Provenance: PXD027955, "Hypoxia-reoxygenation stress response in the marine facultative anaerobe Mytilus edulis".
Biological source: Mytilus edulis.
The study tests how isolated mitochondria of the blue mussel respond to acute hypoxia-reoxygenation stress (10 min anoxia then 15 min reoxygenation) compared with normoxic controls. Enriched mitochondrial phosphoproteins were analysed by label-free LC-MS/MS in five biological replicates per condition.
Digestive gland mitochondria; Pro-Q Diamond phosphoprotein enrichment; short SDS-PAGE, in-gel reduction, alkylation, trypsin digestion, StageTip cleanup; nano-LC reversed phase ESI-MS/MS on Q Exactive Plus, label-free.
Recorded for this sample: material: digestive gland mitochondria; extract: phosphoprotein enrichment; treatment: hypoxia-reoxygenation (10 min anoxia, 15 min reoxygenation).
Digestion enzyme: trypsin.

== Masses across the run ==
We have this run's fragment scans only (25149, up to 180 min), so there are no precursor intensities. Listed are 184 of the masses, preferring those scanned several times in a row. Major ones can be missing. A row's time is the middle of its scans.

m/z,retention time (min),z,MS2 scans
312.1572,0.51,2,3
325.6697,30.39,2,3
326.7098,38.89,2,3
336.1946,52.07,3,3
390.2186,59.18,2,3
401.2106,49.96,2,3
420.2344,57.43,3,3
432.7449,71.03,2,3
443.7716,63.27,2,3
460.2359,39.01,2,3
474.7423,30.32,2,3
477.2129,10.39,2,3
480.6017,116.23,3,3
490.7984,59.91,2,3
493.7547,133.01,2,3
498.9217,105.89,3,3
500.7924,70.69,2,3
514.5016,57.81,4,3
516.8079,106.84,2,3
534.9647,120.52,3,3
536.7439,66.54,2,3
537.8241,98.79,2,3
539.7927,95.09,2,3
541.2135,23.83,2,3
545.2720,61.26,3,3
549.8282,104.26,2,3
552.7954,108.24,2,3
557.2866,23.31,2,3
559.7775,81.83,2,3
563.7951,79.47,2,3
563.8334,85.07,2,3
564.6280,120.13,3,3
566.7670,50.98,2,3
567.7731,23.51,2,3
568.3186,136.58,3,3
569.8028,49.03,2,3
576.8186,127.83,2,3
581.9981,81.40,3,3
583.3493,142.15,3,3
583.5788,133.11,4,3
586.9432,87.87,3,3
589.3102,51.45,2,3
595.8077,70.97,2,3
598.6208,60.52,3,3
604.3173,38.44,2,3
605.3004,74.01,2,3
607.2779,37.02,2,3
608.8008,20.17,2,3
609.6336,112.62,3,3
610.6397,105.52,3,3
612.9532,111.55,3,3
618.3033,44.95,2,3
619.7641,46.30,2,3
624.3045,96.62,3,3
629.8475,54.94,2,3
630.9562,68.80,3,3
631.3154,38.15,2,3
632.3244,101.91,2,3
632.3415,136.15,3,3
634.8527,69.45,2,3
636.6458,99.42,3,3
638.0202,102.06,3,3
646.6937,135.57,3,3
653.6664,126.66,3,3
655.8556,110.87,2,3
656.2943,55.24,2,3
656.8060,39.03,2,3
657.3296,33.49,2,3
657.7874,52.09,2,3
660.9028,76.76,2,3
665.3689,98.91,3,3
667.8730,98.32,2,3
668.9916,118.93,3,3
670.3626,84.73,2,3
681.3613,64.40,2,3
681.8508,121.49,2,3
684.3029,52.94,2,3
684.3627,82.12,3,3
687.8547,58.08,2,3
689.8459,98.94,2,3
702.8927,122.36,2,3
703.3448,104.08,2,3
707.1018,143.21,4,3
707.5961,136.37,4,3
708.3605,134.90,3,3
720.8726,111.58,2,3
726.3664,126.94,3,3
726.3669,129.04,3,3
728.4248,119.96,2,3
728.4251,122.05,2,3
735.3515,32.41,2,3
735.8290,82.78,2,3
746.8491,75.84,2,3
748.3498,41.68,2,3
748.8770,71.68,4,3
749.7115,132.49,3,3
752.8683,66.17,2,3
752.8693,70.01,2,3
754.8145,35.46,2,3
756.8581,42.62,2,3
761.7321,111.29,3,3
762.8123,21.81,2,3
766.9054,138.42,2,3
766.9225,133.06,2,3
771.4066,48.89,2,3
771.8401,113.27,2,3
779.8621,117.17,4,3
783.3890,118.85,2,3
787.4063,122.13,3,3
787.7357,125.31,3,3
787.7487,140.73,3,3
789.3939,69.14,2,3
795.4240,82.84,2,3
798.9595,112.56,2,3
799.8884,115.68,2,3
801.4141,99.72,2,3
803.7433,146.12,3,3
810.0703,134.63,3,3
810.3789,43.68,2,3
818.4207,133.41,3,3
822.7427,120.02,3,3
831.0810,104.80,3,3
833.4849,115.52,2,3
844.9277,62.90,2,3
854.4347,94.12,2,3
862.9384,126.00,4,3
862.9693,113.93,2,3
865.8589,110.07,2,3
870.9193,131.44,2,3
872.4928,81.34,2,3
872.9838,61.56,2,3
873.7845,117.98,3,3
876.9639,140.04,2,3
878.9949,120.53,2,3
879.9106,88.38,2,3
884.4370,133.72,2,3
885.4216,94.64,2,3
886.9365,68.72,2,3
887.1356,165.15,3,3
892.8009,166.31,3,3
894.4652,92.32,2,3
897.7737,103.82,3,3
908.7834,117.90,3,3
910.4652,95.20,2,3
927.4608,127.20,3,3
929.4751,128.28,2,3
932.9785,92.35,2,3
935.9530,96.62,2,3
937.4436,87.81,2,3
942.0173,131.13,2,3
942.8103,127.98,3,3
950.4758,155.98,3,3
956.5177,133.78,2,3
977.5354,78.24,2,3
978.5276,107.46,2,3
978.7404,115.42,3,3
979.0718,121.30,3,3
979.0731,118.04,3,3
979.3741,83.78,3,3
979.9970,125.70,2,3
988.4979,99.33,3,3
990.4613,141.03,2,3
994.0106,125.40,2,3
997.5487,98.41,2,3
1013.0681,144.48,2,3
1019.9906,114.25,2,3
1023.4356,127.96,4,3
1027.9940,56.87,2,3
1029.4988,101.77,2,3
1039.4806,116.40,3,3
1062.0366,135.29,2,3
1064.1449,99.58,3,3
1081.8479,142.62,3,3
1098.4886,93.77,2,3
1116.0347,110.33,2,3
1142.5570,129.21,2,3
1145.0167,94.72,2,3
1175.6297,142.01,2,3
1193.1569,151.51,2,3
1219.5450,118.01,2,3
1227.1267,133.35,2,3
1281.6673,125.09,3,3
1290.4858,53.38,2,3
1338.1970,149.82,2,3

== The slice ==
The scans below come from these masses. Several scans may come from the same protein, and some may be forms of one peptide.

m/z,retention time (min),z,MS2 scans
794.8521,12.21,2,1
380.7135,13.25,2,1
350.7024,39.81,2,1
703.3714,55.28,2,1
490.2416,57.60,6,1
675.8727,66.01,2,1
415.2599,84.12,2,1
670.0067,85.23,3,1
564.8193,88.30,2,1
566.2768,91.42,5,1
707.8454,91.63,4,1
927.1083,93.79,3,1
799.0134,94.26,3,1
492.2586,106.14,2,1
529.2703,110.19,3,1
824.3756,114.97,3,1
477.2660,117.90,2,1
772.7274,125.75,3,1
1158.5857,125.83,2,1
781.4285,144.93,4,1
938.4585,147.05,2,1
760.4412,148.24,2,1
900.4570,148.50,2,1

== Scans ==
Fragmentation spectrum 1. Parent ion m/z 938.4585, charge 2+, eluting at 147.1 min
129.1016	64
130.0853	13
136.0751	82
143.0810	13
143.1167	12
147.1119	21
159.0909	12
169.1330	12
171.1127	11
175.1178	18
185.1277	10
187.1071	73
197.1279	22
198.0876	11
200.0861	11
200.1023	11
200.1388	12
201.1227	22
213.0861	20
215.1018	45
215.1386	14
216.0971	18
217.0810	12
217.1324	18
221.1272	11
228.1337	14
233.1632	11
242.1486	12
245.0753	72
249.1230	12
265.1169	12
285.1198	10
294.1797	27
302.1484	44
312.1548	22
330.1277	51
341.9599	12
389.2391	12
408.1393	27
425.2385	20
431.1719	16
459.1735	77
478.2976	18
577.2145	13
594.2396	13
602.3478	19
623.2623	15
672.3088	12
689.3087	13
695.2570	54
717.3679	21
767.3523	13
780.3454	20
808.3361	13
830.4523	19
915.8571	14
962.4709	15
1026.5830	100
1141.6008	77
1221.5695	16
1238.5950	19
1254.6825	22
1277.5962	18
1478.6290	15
Candidates, best first:
- DVDEYIDPVIDNVLEK (prob. 90%)
Assignments:
mz,ion
147.1119,y1
389.2391,y3
602.3478,y5
717.3679,y6
830.4523,y7
1026.5830,y9
1141.6008,y10
1254.6825,y11
215.1018,b2
330.1277,b3
459.1735,b4
129.1016,y1-H2O
130.0853,y1-NH3
187.1071,a2
431.1719,a4
169.1330,int PV-CO
197.1279,int PV
213.0861,int DP
217.0810,int DE-CO
245.0753,int DE
312.1548,int DPV
408.1393,int DEY
425.2385,int IDPV
136.0751,imm. Y

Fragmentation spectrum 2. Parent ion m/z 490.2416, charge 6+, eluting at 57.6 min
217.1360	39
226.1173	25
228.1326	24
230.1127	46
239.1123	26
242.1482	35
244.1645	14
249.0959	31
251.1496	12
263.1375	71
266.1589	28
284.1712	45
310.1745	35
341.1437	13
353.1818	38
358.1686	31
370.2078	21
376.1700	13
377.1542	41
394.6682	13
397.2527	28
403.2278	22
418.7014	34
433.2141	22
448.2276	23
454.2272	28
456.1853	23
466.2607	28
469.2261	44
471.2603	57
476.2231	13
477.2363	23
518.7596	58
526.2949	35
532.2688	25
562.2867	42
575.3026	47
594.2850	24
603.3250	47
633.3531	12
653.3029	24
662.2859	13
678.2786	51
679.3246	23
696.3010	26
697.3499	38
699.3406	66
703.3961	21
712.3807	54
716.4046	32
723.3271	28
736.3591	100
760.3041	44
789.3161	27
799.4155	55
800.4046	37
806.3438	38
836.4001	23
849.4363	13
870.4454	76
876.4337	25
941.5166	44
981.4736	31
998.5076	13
Candidates, best first:
- LQQHVADFDN[+0.9840]HGDQM[+15.9949]IKPQIHGVYK picked at isotope +1 (prob. 35%)
- LQQHVADFDNHGDQ[+0.9840]M[+15.9949]IKPQIHGVYK picked at isotope +1 (prob. 30%)
- LQQHVADFDNHGDQM[+15.9949]IKPQIHGVYK picked at isotope +2 (prob. 15%)
Assignments (top candidate):
mz,ion
310.1745,y2
466.2607,y4
603.3250,y5
716.4046,y6
941.5166,y8
471.2603,y8²⁺
242.1482,b2
370.2078,b3
353.1818,b3-NH3

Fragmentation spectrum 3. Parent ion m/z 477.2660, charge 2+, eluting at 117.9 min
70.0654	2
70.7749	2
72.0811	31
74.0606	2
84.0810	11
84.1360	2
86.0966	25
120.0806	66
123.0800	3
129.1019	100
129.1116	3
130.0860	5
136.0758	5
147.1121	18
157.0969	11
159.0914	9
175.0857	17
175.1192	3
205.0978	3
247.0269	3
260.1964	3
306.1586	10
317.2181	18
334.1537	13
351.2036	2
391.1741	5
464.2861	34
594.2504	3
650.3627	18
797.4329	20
Candidates, best first:
- GVFWFGLK (prob. 99%)
Assignments:
mz,ion
147.1121,y1
260.1964,y2
317.2181,y3
464.2861,y4
650.3627,y5
797.4329,y6
157.0969,b2
130.0860,y1-NH3
129.1019,a2
205.0978,int FG
306.1586,int FW-CO
334.1537,int FW
391.1741,int WFG
72.0811,imm. V
84.0810,imm. K-NH3
86.0966,imm. L/I
120.0806,imm. F
159.0914,imm. W

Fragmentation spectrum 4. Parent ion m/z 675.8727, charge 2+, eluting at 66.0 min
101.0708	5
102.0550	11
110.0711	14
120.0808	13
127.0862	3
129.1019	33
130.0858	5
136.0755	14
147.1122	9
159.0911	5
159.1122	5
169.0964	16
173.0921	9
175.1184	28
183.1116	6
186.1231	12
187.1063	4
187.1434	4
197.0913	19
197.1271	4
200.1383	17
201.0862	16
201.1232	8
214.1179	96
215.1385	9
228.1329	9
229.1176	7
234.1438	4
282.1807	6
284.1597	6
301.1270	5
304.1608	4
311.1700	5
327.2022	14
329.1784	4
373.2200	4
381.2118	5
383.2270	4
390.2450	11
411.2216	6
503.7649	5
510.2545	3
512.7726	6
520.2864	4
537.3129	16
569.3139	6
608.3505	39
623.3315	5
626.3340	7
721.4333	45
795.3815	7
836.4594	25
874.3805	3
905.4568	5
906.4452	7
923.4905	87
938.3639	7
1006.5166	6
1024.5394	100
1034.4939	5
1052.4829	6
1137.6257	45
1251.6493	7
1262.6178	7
Candidates, best first:
- VNLTSDIAFSKR (prob. 99%)
Assignments:
mz,ion
175.1184,y1
390.2450,y3
537.3129,y4
608.3505,y5
721.4333,y6
836.4594,y7
923.4905,y8
1024.5394,y9
512.7726,y9²⁺
1137.6257,y10
569.3139,y10²⁺
626.3340,y11²⁺
214.1179,b2
327.2022,b3
373.2200,y3-NH3
520.2864,y4-NH3
503.7649,y9-H2O²⁺
197.0913,b2-NH3
411.2216,b4-NH3
186.1231,a2
187.1434,int LT-CO
197.1271,int LT-H2O
200.1383,int NL-CO
201.1232,int DI-CO
215.1385,int LT
228.1329,int NL
229.1176,int DI
311.1700,int NLT-H2O
329.1784,int NLT
120.0808,imm. F

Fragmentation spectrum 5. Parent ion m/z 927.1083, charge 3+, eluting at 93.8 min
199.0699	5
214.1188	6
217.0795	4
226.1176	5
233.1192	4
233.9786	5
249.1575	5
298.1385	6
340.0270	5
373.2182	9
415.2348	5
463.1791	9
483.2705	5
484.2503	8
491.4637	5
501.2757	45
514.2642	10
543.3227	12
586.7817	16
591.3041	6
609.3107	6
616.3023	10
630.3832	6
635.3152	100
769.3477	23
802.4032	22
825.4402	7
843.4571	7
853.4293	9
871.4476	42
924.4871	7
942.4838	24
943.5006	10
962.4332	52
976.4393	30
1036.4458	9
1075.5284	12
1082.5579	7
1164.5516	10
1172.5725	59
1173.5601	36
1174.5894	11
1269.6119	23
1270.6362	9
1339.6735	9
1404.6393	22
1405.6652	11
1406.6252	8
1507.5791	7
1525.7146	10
Candidates, best first: no peptide assigned

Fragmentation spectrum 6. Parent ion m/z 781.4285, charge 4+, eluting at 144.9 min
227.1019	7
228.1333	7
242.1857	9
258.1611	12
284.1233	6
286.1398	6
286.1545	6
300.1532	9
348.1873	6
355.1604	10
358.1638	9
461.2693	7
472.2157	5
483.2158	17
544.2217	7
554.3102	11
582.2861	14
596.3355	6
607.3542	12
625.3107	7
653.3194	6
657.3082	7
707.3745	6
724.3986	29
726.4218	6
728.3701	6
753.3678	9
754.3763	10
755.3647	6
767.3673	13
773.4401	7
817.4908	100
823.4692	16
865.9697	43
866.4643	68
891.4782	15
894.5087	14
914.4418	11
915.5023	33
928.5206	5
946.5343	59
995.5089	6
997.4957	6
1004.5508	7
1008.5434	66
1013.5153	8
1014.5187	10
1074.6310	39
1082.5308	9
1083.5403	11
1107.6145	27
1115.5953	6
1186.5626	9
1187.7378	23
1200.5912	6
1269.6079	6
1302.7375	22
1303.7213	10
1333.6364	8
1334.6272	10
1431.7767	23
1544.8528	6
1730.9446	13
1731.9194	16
Candidates, best first:
- KIPEGAQVANVWVGEIEDLKEPITAFIR (prob. 99%)
Assignments:
mz,ion
607.3542,y5
817.4908,y7
946.5343,y8
1074.6310,y9
1302.7375,y11
1431.7767,y12
1544.8528,y13
1730.9446,y15
865.9697,y15²⁺
915.5023,y16²⁺
242.1857,b2
596.3355,b6
724.3986,b7
823.4692,b8
894.5087,b9
1008.5434,b10
1107.6145,b11
554.3102,b11²⁺
928.5206,y8-H2O
707.3745,b7-NH3
227.1019,int PE
228.1333,int QV
258.1611,int VW-CO
284.1233,int PEG
286.1398,int VGE
286.1545,int VW
300.1532,int GEI
355.1604,int PEGA
472.2157,int WVGE
483.2158,int PEGAQ
582.2861,int PEGAQV
866.4643,y15²⁺ M+1

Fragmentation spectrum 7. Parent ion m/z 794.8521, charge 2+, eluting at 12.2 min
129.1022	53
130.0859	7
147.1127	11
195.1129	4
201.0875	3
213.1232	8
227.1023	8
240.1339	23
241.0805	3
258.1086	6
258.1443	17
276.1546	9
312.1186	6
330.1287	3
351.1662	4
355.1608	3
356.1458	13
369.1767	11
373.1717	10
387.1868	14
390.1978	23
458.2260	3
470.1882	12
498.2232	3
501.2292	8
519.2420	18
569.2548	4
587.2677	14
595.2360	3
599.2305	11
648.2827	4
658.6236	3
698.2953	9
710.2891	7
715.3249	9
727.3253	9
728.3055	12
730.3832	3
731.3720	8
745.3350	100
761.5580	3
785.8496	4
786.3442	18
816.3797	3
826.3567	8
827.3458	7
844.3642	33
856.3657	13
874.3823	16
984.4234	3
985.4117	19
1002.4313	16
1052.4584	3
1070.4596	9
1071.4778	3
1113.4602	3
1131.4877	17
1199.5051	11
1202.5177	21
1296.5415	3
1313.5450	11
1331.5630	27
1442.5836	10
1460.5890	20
Candidates, best first:
- KEEAEQEPEENEK (prob. 99%)
Assignments:
mz,ion
147.1127,y1
276.1546,y2
390.1978,y3
519.2420,y4
648.2827,y5
745.3350,y6
373.1717,y6²⁺
874.3823,y7
1002.4313,y8
1131.4877,y9
1202.5177,y10
1331.5630,y11
1460.5890,y12
258.1443,b2
387.1868,b3
458.2260,b4
587.2677,b5
715.3249,b6
844.3642,b7
1070.4596,b9
1199.5051,b10
1313.5450,b11
1442.5836,b12
129.1022,y1-H2O
130.0859,y1-NH3
501.2292,y4-H2O
727.3253,y6-H2O
728.3055,y6-NH3
856.3657,y7-H2O
984.4234,y8-H2O
985.4117,y8-NH3
1113.4602,y9-H2O
240.1339,b2-H2O
369.1767,b3-H2O
569.2548,b5-H2O
698.2953,b6-NH3
826.3567,b7-H2O
827.3458,b7-NH3
1052.4584,b9-H2O
785.8496,prec-H2O²⁺
786.3442,prec-NH3²⁺
201.0875,int EA
227.1023,int EP
258.1086,int EQ
312.1186,int EEA-H2O
330.1287,int EEA
355.1608,int QEP
356.1458,int EPE
470.1882,int PEEN
599.2305,int PEENE

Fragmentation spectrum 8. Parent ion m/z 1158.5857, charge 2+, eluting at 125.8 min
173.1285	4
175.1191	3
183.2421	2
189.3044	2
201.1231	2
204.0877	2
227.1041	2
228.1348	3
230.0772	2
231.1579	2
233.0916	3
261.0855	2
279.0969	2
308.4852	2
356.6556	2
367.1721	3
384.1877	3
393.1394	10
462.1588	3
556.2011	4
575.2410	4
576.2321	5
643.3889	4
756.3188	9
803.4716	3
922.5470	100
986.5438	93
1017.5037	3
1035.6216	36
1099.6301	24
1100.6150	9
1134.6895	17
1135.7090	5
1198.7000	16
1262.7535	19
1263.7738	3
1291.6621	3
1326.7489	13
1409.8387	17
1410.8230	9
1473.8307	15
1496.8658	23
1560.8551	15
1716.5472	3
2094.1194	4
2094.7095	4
Candidates, best first:
- SLYDNYSFQVIPVM[+15.9949]GQVLAR (prob. 90%)
Assignments:
mz,ion
175.1191,y1
643.3889,y6
986.5438,y9
1099.6301,y10
1198.7000,y11
1326.7489,y12
1473.8307,y13
1560.8551,y14
201.1231,b2
756.3188,b6
922.5470,y9-CH4SO
1262.7535,y12-CH4SO
1496.8658,y14-CH4SO
575.2410,b5-H2O
576.2321,b5-NH3
173.1285,a2
228.1348,int QV
230.0772,int DN
279.0969,int YD
393.1394,int YDN
556.2011,int YDNY

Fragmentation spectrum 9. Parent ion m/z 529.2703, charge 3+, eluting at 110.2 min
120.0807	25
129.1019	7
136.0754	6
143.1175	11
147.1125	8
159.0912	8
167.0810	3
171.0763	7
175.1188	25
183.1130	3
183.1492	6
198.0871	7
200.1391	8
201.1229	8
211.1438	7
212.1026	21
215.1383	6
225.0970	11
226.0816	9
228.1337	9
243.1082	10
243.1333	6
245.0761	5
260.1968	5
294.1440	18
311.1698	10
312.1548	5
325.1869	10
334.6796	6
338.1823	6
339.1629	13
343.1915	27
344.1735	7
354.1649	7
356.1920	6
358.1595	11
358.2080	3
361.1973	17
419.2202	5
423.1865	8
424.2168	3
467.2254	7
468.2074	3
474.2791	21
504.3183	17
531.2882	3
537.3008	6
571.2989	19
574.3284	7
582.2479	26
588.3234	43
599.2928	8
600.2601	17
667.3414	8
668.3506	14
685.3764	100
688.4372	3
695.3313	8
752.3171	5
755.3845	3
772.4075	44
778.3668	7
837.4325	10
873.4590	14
Candidates, best first:
- QNLEDLTSPNLWR (prob. 99%)
Assignments:
mz,ion
175.1188,y1
361.1973,y2
474.2791,y3
588.3234,y4
685.3764,y5
343.1915,y5²⁺
772.4075,y6
873.4590,y7
243.1082,b2
356.1920,b3
600.2601,b5
344.1735,y2-NH3
571.2989,y4-NH3
668.3506,y5-NH3
334.6796,y5-NH3²⁺
755.3845,y6-NH3
225.0970,b2-H2O
226.0816,b2-NH3
338.1823,b3-H2O
339.1629,b3-NH3
467.2254,b4-H2O
468.2074,b4-NH3
582.2479,b5-H2O
695.3313,b6-H2O
200.1391,int NL-CO
212.1026,int PN
215.1383,int LT
228.1337,int NL
243.1333,int LE
245.0761,int ED
325.1869,int PNL
358.1595,int LED
159.0912,imm. W

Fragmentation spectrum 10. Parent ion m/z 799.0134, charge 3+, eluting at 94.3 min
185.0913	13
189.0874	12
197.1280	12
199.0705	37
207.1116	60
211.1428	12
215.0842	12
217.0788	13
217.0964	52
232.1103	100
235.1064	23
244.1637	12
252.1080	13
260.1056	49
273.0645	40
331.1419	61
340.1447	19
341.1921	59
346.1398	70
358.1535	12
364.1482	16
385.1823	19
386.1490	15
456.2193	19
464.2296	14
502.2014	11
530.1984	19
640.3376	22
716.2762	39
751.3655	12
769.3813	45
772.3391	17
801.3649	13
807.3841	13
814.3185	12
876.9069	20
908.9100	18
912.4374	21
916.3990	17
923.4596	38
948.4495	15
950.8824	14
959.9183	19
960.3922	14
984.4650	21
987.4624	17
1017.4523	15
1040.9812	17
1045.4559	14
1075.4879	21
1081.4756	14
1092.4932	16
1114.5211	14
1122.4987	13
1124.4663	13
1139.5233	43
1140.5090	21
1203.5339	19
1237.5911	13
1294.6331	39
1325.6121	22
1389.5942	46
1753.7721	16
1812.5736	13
Candidates, best first:
- FSELYDNHWTDAM[+15.9949]EALDGHK (prob. 99%)
Assignments:
mz,ion
341.1921,y3
456.2193,y4
640.3376,y6
769.3813,y7
987.4624,y9
1203.5339,y11
1389.5942,y12
1124.4663,y19²⁺
235.1064,b2
364.1482,b3
751.3655,y7-H2O
923.4596,y9-CH4SO
1139.5233,y11-CH4SO
1325.6121,y12-CH4SO
950.8824,y16-H2O²⁺
217.0964,b2-H2O
346.1398,b3-H2O
207.1116,a2
530.1984,int YDNH

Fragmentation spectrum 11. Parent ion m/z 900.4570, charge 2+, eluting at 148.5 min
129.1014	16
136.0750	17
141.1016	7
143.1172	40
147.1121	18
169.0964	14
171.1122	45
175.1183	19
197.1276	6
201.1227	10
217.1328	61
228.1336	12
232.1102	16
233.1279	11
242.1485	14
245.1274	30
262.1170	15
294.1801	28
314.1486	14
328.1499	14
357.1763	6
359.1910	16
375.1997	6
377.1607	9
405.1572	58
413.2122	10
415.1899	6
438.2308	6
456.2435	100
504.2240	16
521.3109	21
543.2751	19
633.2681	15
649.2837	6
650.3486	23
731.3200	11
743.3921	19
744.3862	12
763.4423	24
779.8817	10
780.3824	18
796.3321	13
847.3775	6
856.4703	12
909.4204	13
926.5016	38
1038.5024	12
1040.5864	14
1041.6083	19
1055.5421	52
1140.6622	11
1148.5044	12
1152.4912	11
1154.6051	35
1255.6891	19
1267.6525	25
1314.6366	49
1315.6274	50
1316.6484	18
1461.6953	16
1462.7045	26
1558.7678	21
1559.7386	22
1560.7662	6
Candidates, best first:
- GLAPFC[+57.0215]VEYLENLFK (prob. 99%)
Assignments:
mz,ion
147.1121,y1
294.1801,y2
521.3109,y4
650.3486,y5
763.4423,y6
926.5016,y7
1055.5421,y8
1154.6051,y9
1314.6366,y10
1461.6953,y11
1558.7678,y12
779.8817,y12²⁺
171.1122,b2
242.1485,b3
129.1014,y1-H2O
1038.5024,y8-NH3
143.1172,a2
357.1763,int LEN
375.1997,int NLF
405.1572,int PFC[+57.0215]
504.2240,int PFC[+57.0215]V
633.2681,int PFC[+57.0215]VE
796.3321,int PFC[+57.0215]VEY
136.0750,imm. Y
780.3824,y12²⁺ M+1
1462.7045,y11 M+1

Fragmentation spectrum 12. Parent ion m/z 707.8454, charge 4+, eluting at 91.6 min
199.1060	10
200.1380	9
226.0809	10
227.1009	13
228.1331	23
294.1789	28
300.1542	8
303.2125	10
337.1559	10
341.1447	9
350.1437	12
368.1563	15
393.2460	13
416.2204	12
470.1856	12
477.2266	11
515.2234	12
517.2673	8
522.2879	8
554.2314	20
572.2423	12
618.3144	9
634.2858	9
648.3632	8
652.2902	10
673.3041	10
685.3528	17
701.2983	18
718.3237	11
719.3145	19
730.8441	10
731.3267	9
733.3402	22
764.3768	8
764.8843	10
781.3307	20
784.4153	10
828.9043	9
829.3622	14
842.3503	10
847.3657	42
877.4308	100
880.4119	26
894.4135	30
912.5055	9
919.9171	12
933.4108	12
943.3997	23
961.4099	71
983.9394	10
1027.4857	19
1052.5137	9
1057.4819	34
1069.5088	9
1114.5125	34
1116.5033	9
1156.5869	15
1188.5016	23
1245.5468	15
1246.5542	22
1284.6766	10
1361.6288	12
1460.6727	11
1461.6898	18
Candidates, best first:
- ETHFGFQNIPENEKEDKVYEVFK picked at isotope +1 (prob. 99%)
Assignments:
mz,ion
294.1789,y2
393.2460,y3
522.2879,y4
685.3528,y5
784.4153,y6
912.5055,y7
1156.5869,y9
1284.6766,y10
764.3768,y12²⁺
828.9043,y13²⁺
877.4308,y14²⁺
368.1563,b3
515.2234,b4
572.2423,b5
719.3145,b6
847.3657,b7
961.4099,b8
894.4135,b22³⁺
350.1437,b3-H2O
554.2314,b5-H2O
701.2983,b6-H2O
829.3622,b7-H2O
943.3997,b8-H2O
1057.4819,b9-NH3
933.4108,a8
199.1060,int PE-CO
200.1380,int NI-CO
227.1009,int PE
228.1331,int NI
341.1447,int PEN
470.1856,int PENE
764.8843,y12²⁺ M+1

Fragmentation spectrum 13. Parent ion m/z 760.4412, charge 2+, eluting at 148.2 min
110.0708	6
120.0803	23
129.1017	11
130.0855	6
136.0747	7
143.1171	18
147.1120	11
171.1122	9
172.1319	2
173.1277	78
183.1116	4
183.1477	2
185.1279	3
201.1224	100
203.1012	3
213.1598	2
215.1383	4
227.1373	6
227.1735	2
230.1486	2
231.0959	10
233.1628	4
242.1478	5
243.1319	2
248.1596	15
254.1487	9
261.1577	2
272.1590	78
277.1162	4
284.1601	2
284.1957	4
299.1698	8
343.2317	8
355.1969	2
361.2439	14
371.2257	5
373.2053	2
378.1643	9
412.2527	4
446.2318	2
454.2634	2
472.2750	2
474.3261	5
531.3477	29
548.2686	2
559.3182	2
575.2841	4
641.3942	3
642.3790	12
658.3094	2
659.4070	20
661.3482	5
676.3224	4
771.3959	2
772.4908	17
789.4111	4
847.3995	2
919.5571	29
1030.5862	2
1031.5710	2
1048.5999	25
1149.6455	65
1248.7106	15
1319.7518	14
Candidates, best first:
- SLAVTEFIQGLLTK (prob. 99%)
Assignments:
mz,ion
147.1120,y1
248.1596,y2
361.2439,y3
474.3261,y4
531.3477,y5
659.4070,y6
772.4908,y7
919.5571,y8
1048.5999,y9
1149.6455,y10
1248.7106,y11
1319.7518,y12
201.1224,b2
272.1590,b3
371.2257,b4
472.2750,b5
129.1017,y1-H2O
130.0855,y1-NH3
230.1486,y2-H2O
343.2317,y3-H2O
641.3942,y6-H2O
642.3790,y6-NH3
1030.5862,y9-H2O
1031.5710,y9-NH3
183.1116,b2-H2O
254.1487,b3-H2O
454.2634,b5-H2O
173.1277,a2
143.1171,int AV-CO
171.1122,int AV
185.1279,int LA
203.1012,int TE-CO
215.1383,int LT
227.1735,int LL
231.0959,int TE
233.1628,int FI-CO
242.1478,int IQ
261.1577,int FI
277.1162,int EF
284.1957,int LAV
299.1698,int IQG
378.1643,int TEF
412.2527,int IQGL
120.0803,imm. F

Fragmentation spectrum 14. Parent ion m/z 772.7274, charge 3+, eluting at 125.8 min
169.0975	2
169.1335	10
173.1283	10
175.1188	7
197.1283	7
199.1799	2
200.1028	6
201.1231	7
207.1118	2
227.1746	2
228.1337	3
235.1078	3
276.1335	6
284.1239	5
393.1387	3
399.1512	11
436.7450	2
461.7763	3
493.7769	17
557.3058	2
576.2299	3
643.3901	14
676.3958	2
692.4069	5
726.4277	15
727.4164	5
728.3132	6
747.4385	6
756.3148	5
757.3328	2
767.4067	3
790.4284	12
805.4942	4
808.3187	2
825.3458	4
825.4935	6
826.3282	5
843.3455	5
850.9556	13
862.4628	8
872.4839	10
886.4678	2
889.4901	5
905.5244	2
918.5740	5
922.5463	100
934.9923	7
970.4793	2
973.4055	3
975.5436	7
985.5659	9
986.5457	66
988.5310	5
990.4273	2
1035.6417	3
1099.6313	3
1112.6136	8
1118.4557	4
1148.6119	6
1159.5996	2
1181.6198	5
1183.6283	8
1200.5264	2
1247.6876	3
The same neutral mass as scan 8, in a different charge state and at about the same time. The peaks in common include that scan's b2, b6, y1, y6, y9 and y10.
Candidates, best first:
- SLYDNYSFQVIPVM[+15.9949]GQVLAR (prob. 99%)
Assignments:
mz,ion
175.1188,y1
643.3901,y6
790.4284,y7
889.4901,y8
986.5457,y9
493.7769,y9²⁺
1099.6313,y10
862.4628,y15²⁺
201.1231,b2
756.3148,b6
843.3455,b7
990.4273,b8
726.4277,y7-CH4SO
825.4935,y8-CH4SO
922.5463,y9-CH4SO
461.7763,y9-CH4SO²⁺
576.2299,b5-NH3
825.3458,b7-H2O
826.3282,b7-NH3
973.4055,b8-NH3
1200.5264,b10-NH3
173.1283,a2
393.1387,int YDN

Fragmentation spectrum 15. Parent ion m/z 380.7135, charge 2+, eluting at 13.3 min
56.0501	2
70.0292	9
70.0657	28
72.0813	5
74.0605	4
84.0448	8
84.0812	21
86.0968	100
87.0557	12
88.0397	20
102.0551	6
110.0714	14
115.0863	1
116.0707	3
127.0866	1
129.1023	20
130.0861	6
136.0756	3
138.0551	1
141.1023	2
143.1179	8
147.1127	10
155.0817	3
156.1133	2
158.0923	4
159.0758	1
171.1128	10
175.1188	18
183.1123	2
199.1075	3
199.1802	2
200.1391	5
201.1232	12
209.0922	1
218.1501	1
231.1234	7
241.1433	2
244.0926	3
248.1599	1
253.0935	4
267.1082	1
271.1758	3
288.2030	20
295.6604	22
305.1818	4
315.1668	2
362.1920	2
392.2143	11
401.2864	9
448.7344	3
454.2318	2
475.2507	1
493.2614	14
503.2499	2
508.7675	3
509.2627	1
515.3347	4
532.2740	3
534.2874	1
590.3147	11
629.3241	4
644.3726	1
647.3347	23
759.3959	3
Candidates, best first:
- LGPTSGTK (prob. 99%)
Assignments:
mz,ion
147.1127,y1
248.1599,y2
305.1818,y3
392.2143,y4
493.2614,y5
590.3147,y6
295.6604,y6²⁺
647.3347,y7
171.1128,b2
129.1023,y1-H2O
130.0861,y1-NH3
475.2507,y5-H2O
629.3241,y7-H2O
315.1668,y7-H2O²⁺
143.1179,a2
127.0866,int GP-CO
155.0817,int GP
159.0758,int GT
199.1075,int PT
70.0657,imm. P
74.0605,imm. T
84.0812,imm. K-NH3
86.0968,imm. L/I

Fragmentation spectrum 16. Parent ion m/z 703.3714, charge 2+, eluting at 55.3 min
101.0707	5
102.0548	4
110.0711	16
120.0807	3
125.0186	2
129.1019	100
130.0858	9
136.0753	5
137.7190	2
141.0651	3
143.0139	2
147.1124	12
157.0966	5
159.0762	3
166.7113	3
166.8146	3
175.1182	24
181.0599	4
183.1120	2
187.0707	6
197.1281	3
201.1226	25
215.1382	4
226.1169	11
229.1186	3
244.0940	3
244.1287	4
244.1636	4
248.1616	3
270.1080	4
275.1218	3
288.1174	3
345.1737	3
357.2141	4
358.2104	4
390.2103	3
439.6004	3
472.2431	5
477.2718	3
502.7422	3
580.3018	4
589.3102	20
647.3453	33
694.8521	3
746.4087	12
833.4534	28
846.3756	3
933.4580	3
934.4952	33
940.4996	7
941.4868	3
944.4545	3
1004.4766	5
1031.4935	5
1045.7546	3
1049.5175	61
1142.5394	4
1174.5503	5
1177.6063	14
Candidates, best first:
- DIKDTSVGSLSQR (prob. 90%)
Assignments:
mz,ion
175.1182,y1
390.2103,y3
647.3453,y6
746.4087,y7
833.4534,y8
934.4952,y9
1049.5175,y10
1177.6063,y11
589.3102,y11²⁺
229.1186,b2
357.2141,b3
472.2431,b4
1031.4935,y10-H2O
580.3018,y11-H2O²⁺
201.1226,a2
694.8521,prec-NH3²⁺
129.1019,int VG-CO
157.0966,int VG
244.1287,int KD
345.1737,int KDT
101.0707,imm. Q

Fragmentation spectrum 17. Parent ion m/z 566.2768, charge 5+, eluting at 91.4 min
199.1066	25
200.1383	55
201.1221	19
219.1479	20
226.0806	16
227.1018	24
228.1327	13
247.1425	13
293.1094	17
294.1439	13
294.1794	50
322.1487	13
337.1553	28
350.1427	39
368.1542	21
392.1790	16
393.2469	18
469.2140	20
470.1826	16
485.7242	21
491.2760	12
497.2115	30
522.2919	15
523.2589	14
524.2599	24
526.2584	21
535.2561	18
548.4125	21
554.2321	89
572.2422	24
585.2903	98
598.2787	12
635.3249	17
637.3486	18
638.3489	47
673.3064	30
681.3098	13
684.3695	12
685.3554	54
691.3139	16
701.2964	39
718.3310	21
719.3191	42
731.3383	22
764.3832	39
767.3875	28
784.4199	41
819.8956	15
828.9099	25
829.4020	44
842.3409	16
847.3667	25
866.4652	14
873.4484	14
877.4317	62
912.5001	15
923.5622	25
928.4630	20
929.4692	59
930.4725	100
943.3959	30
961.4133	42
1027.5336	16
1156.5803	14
Candidates, best first:
- ETHFGFQNIPENEKEDKVYEVFK (prob. 99%)
Assignments:
mz,ion
294.1794,y2
393.2469,y3
522.2919,y4
685.3554,y5
784.4199,y6
1027.5336,y8
1156.5803,y9
764.3832,y12²⁺
828.9099,y13²⁺
877.4317,y14²⁺
585.2903,y14³⁺
368.1542,b3
572.2422,b5
847.3667,b7
961.4133,b8
767.3875,y6-NH3
819.8956,y13-H2O²⁺
350.1427,b3-H2O
497.2115,b4-H2O
554.2321,b5-H2O
701.2964,b6-H2O
943.3959,b8-H2O
199.1066,int PE-CO
200.1383,int NI-CO
219.1479,int VF-CO
227.1018,int PE
228.1327,int NI
247.1425,int VF
293.1094,int YE
392.1790,int VYE
470.1826,int PENE
598.2787,int PENEK

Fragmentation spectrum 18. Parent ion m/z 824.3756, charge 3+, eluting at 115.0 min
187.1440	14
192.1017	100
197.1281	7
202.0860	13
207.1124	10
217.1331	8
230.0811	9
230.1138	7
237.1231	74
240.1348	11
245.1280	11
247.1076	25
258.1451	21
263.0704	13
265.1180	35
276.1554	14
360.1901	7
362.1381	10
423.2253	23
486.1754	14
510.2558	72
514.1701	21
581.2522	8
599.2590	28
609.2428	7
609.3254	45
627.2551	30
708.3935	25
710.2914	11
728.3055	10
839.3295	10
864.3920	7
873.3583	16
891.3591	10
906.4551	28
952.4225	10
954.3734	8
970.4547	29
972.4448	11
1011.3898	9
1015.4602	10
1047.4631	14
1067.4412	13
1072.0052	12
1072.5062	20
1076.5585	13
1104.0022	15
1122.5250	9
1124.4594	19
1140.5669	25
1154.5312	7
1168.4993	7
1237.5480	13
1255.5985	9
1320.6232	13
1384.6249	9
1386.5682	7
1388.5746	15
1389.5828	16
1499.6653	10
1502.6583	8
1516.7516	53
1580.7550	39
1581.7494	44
Candidates, best first:
- YTIDC[+57.0215]THPVEDGIM[+15.9949]DVVSFEK (prob. 99%)
Assignments:
mz,ion
276.1554,y2
423.2253,y3
510.2558,y4
609.3254,y5
708.3935,y6
970.4547,y8
1140.5669,y10
1255.5985,y11
1384.6249,y12
1580.7550,y14
1047.4631,y18²⁺
1104.0022,y19²⁺
1154.5312,y20²⁺
265.1180,b2
891.3591,b7
1388.5746,b12
258.1451,y2-H2O
906.4551,y8-CH4SO
1076.5585,y10-CH4SO
1516.7516,y14-CH4SO
1015.4602,y18-CH4SO²⁺
1072.0052,y19-CH4SO²⁺
1122.5250,y20-CH4SO²⁺
247.1076,b2-H2O
360.1901,b3-H2O
873.3583,b7-H2O
237.1231,a2
197.1281,int PV
263.0704,int M[+15.9949]D
362.1381,int M[+15.9949]DV
514.1701,int DC[+57.0215]TH
1072.5062,y19-CH4SO²⁺ M+1
1389.5828,b12 M+1
1581.7494,y14 M+1

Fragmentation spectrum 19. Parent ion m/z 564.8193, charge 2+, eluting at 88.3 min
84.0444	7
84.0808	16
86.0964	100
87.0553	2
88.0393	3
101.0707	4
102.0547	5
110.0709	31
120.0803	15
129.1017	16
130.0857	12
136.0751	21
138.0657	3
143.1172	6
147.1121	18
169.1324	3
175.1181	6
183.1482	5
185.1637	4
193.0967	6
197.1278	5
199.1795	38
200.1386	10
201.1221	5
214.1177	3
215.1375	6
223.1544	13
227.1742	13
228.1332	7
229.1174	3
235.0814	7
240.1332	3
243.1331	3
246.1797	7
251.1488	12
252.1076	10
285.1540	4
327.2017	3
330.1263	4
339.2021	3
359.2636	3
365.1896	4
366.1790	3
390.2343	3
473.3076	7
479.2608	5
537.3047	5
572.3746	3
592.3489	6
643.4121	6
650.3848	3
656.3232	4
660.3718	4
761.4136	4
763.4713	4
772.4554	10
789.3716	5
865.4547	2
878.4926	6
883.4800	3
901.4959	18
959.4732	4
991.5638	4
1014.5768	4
Candidates, best first:
- HLDLIFGSVK (prob. 90%)
Assignments:
mz,ion
147.1121,y1
246.1797,y2
390.2343,y4
537.3047,y5
650.3848,y6
763.4713,y7
878.4926,y8
991.5638,y9
251.1488,b2
366.1790,b3
479.2608,b4
592.3489,b5
883.4800,b8
129.1017,y1-H2O
130.0857,y1-NH3
865.4547,b8-H2O
223.1544,a2
201.1221,int LD-CO
229.1174,int LD
84.0808,imm. K-NH3
86.0964,imm. L/I
88.0393,imm. D
110.0709,imm. H
120.0803,imm. F
Apparently also in the isolation window: LLEEAVNIVK (2+), giving b2 227.1742, y3 359.2636, y4 473.3076, y5 572.3746, y6 643.4121, y7 772.4554, y8 901.4959, y9 1014.5768

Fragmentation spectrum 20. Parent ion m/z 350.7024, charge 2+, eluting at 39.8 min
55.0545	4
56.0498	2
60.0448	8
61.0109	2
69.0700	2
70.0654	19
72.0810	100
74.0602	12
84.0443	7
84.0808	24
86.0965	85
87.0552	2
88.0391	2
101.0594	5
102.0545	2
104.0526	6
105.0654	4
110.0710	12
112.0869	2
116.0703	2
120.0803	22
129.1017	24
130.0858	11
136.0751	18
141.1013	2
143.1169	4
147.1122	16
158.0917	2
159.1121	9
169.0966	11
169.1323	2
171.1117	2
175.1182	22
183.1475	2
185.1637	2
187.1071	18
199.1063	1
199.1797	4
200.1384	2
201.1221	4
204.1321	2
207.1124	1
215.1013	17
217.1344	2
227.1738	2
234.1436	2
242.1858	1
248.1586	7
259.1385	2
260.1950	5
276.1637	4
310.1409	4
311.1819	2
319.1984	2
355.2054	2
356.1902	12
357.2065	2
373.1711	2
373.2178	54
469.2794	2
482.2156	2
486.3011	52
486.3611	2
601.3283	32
Candidates, best first: unknown

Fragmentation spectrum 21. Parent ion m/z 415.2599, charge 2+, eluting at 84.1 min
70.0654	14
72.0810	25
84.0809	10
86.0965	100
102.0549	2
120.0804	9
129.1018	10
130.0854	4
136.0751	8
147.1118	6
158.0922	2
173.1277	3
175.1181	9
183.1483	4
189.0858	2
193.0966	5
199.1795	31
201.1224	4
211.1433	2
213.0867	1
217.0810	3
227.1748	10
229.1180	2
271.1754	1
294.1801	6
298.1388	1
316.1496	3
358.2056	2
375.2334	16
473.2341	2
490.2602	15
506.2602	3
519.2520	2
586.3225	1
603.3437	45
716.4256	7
Candidates, best first:
- LLLDSIR (prob. 75%)
- IIIDSIR (prob. 20%)
Assignments (top candidate):
mz,ion
175.1181,y1
375.2334,y3
490.2602,y4
603.3437,y5
716.4256,y6
227.1748,b2
158.0922,y1-NH3
271.1754,y2-NH3
358.2056,y3-NH3
473.2341,y4-NH3
586.3225,y5-NH3
199.1795,a2
173.1277,int SI-CO
201.1224,int SI
229.1180,int LD
298.1388,int LDS-H2O
316.1496,int LDS
86.0965,imm. L/I

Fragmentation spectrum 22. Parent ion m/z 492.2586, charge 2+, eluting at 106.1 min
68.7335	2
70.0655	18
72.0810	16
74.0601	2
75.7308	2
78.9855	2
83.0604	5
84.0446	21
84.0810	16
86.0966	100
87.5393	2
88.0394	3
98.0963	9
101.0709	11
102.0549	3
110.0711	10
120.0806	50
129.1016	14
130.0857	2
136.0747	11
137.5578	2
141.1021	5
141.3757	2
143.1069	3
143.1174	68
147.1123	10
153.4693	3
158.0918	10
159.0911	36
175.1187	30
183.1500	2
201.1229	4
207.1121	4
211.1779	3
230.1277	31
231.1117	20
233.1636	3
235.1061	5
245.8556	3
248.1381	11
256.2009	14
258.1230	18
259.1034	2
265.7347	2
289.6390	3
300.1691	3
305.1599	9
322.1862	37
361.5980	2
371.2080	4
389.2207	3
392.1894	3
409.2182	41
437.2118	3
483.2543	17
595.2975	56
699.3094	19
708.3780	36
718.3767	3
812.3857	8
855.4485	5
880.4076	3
Candidates, best first:
- QFLWSFR (prob. 99%)
Assignments:
mz,ion
175.1187,y1
322.1862,y2
409.2182,y3
595.2975,y4
708.3780,y5
855.4485,y6
389.2207,b3
158.0918,y1-NH3
305.1599,y2-NH3
392.1894,y3-NH3
289.6390,y4-NH3²⁺
258.1230,b2-H2O
259.1034,b2-NH3
371.2080,b3-H2O
101.0709,a1
248.1381,a2
483.2543,prec-H2O²⁺
207.1121,int SF-CO
235.1061,int SF
300.1691,int LW
84.0446,imm. Q-NH3
86.0966,imm. L/I
120.0806,imm. F
159.0911,imm. W

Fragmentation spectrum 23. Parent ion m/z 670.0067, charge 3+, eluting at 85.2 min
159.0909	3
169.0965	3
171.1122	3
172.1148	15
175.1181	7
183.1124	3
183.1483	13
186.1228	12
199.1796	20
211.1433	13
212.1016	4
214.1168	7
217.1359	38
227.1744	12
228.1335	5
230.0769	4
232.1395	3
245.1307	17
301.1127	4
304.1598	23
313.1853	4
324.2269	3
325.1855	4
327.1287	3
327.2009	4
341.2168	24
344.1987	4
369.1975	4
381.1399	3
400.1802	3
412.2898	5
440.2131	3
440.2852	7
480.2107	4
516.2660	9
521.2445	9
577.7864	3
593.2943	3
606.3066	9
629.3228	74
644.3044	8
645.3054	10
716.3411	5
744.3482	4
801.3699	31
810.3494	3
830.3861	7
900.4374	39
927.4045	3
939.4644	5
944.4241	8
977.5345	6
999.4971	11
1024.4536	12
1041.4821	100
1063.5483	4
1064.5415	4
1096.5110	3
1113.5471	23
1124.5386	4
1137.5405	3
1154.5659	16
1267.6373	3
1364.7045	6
Candidates, best first: unidentified
Some peaks fit a peptide that may have been co-isolated: IINVVGDPIDER (2+), giving y1 175.1181, b2 227.1744, y2 304.1598, b3 341.2168, b4 440.2852, y5 629.3228, y6 744.3482, y7 801.3699, y8 900.4374, y10 1113.5471

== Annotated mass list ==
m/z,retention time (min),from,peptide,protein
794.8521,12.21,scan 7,KEEAEQEPEENEK,AQP4 (A0A8S3TG22)
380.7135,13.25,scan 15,LGPTSGTK,"2-methoxy-6-polyprenyl-1,4-benzoquinol methylase, mitochondrial (A0A8S3PZL6)"
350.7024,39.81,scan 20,unlabelled,-
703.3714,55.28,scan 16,DIKDTSVGSLSQR,PSMD7 (A0A8S3RNU0)
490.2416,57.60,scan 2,LQQHVADFDN[+0.9840]HGDQM[+15.9949]IKPQIHGVYK picked at isotope +1 (uncertain),CYP17A (A0A8S3TW66)
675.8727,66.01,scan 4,VNLTSDIAFSKR,Large ribosomal subunit protein eL22 (A0A8S3PTP6)
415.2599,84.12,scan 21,LLLDSIR (I or L uncertain),CYTH (A0A8S3RV55)
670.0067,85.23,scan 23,unlabelled,-
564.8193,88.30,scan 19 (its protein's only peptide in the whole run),HLDLIFGSVK,Maestro heat-like repeat-containing protein family member 1 (A0A8S3TT56) (rests on one peptide)
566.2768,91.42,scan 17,ETHFGFQNIPENEKEDKVYEVFK,"2-methoxy-6-polyprenyl-1,4-benzoquinol methylase, mitochondrial (A0A8S3PZL6)"
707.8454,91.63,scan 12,ETHFGFQNIPENEKEDKVYEVFK picked at isotope +1,"2-methoxy-6-polyprenyl-1,4-benzoquinol methylase, mitochondrial (A0A8S3PZL6)"
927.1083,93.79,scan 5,unlabelled,-
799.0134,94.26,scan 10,FSELYDNHWTDAM[+15.9949]EALDGHK,Mitochondria-eating protein (A0A8S3TW84)
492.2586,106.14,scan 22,QFLWSFR,CYTH (A0A8S3RV55)
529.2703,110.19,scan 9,QNLEDLTSPNLWR,AQP4 (A0A8S3TG22)
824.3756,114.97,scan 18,YTIDC[+57.0215]THPVEDGIM[+15.9949]DVVSFEK,Large ribosomal subunit protein eL22 (A0A8S3PTP6)
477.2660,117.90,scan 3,GVFWFGLK,CYP17A (A0A8S3TW66)
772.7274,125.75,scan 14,SLYDNYSFQVIPVM[+15.9949]GQVLAR,"2-methoxy-6-polyprenyl-1,4-benzoquinol methylase, mitochondrial (A0A8S3PZL6)"
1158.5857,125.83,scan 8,SLYDNYSFQVIPVM[+15.9949]GQVLAR,"2-methoxy-6-polyprenyl-1,4-benzoquinol methylase, mitochondrial (A0A8S3PZL6)"
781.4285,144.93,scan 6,KIPEGAQVANVWVGEIEDLKEPITAFIR,Anion exchange protein (A0A8S3R5U8)
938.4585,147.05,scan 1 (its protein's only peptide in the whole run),DVDEYIDPVIDNVLEK,DNAH (A0A8S3PPL8) (rests on one peptide)
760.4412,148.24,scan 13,SLAVTEFIQGLLTK,Anion exchange protein (A0A8S3R5U8)
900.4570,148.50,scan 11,GLAPFC[+57.0215]VEYLENLFK,Transmembrane protein 214 (A0A8S3SJX2)

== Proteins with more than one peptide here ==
- Scans 2 and 3: 2 peptides of CYP17A (MEDL_50300, A0A8S3TW66). These scans cover residues 35-42 and 192-216 of its 430 residues.
- Scans 4 and 18: 2 peptides of Large ribosomal subunit protein eL22 (MEDL_2875, A0A8S3PTP6). These scans cover residues 103-123 and 151-162 of its 210 residues.
- Scans 6 and 13: 2 peptides of Anion exchange protein (MEDL_18514, A0A8S3R5U8). These scans cover residues 164-177 and 357-384 of its 1064 residues.
- Scans 7 and 9: 2 peptides of AQP4 (MEDL_45164, A0A8S3TG22). These scans cover residues 7-19 and 286-298 of its 306 residues.
- Scans 8, 12, 14, 15 and 17: 3 peptides of 2-methoxy-6-polyprenyl-1,4-benzoquinol methylase, mitochondrial (MEDL_4631, A0A8S3PZL6). These scans cover residues 36-58, 87-94 and 251-270 of its 321 residues.
- Scans 21 and 22: 2 peptides of CYTH (MEDL_26570, A0A8S3RV55). These scans cover residues 20-26 and 164-170 of its 412 residues.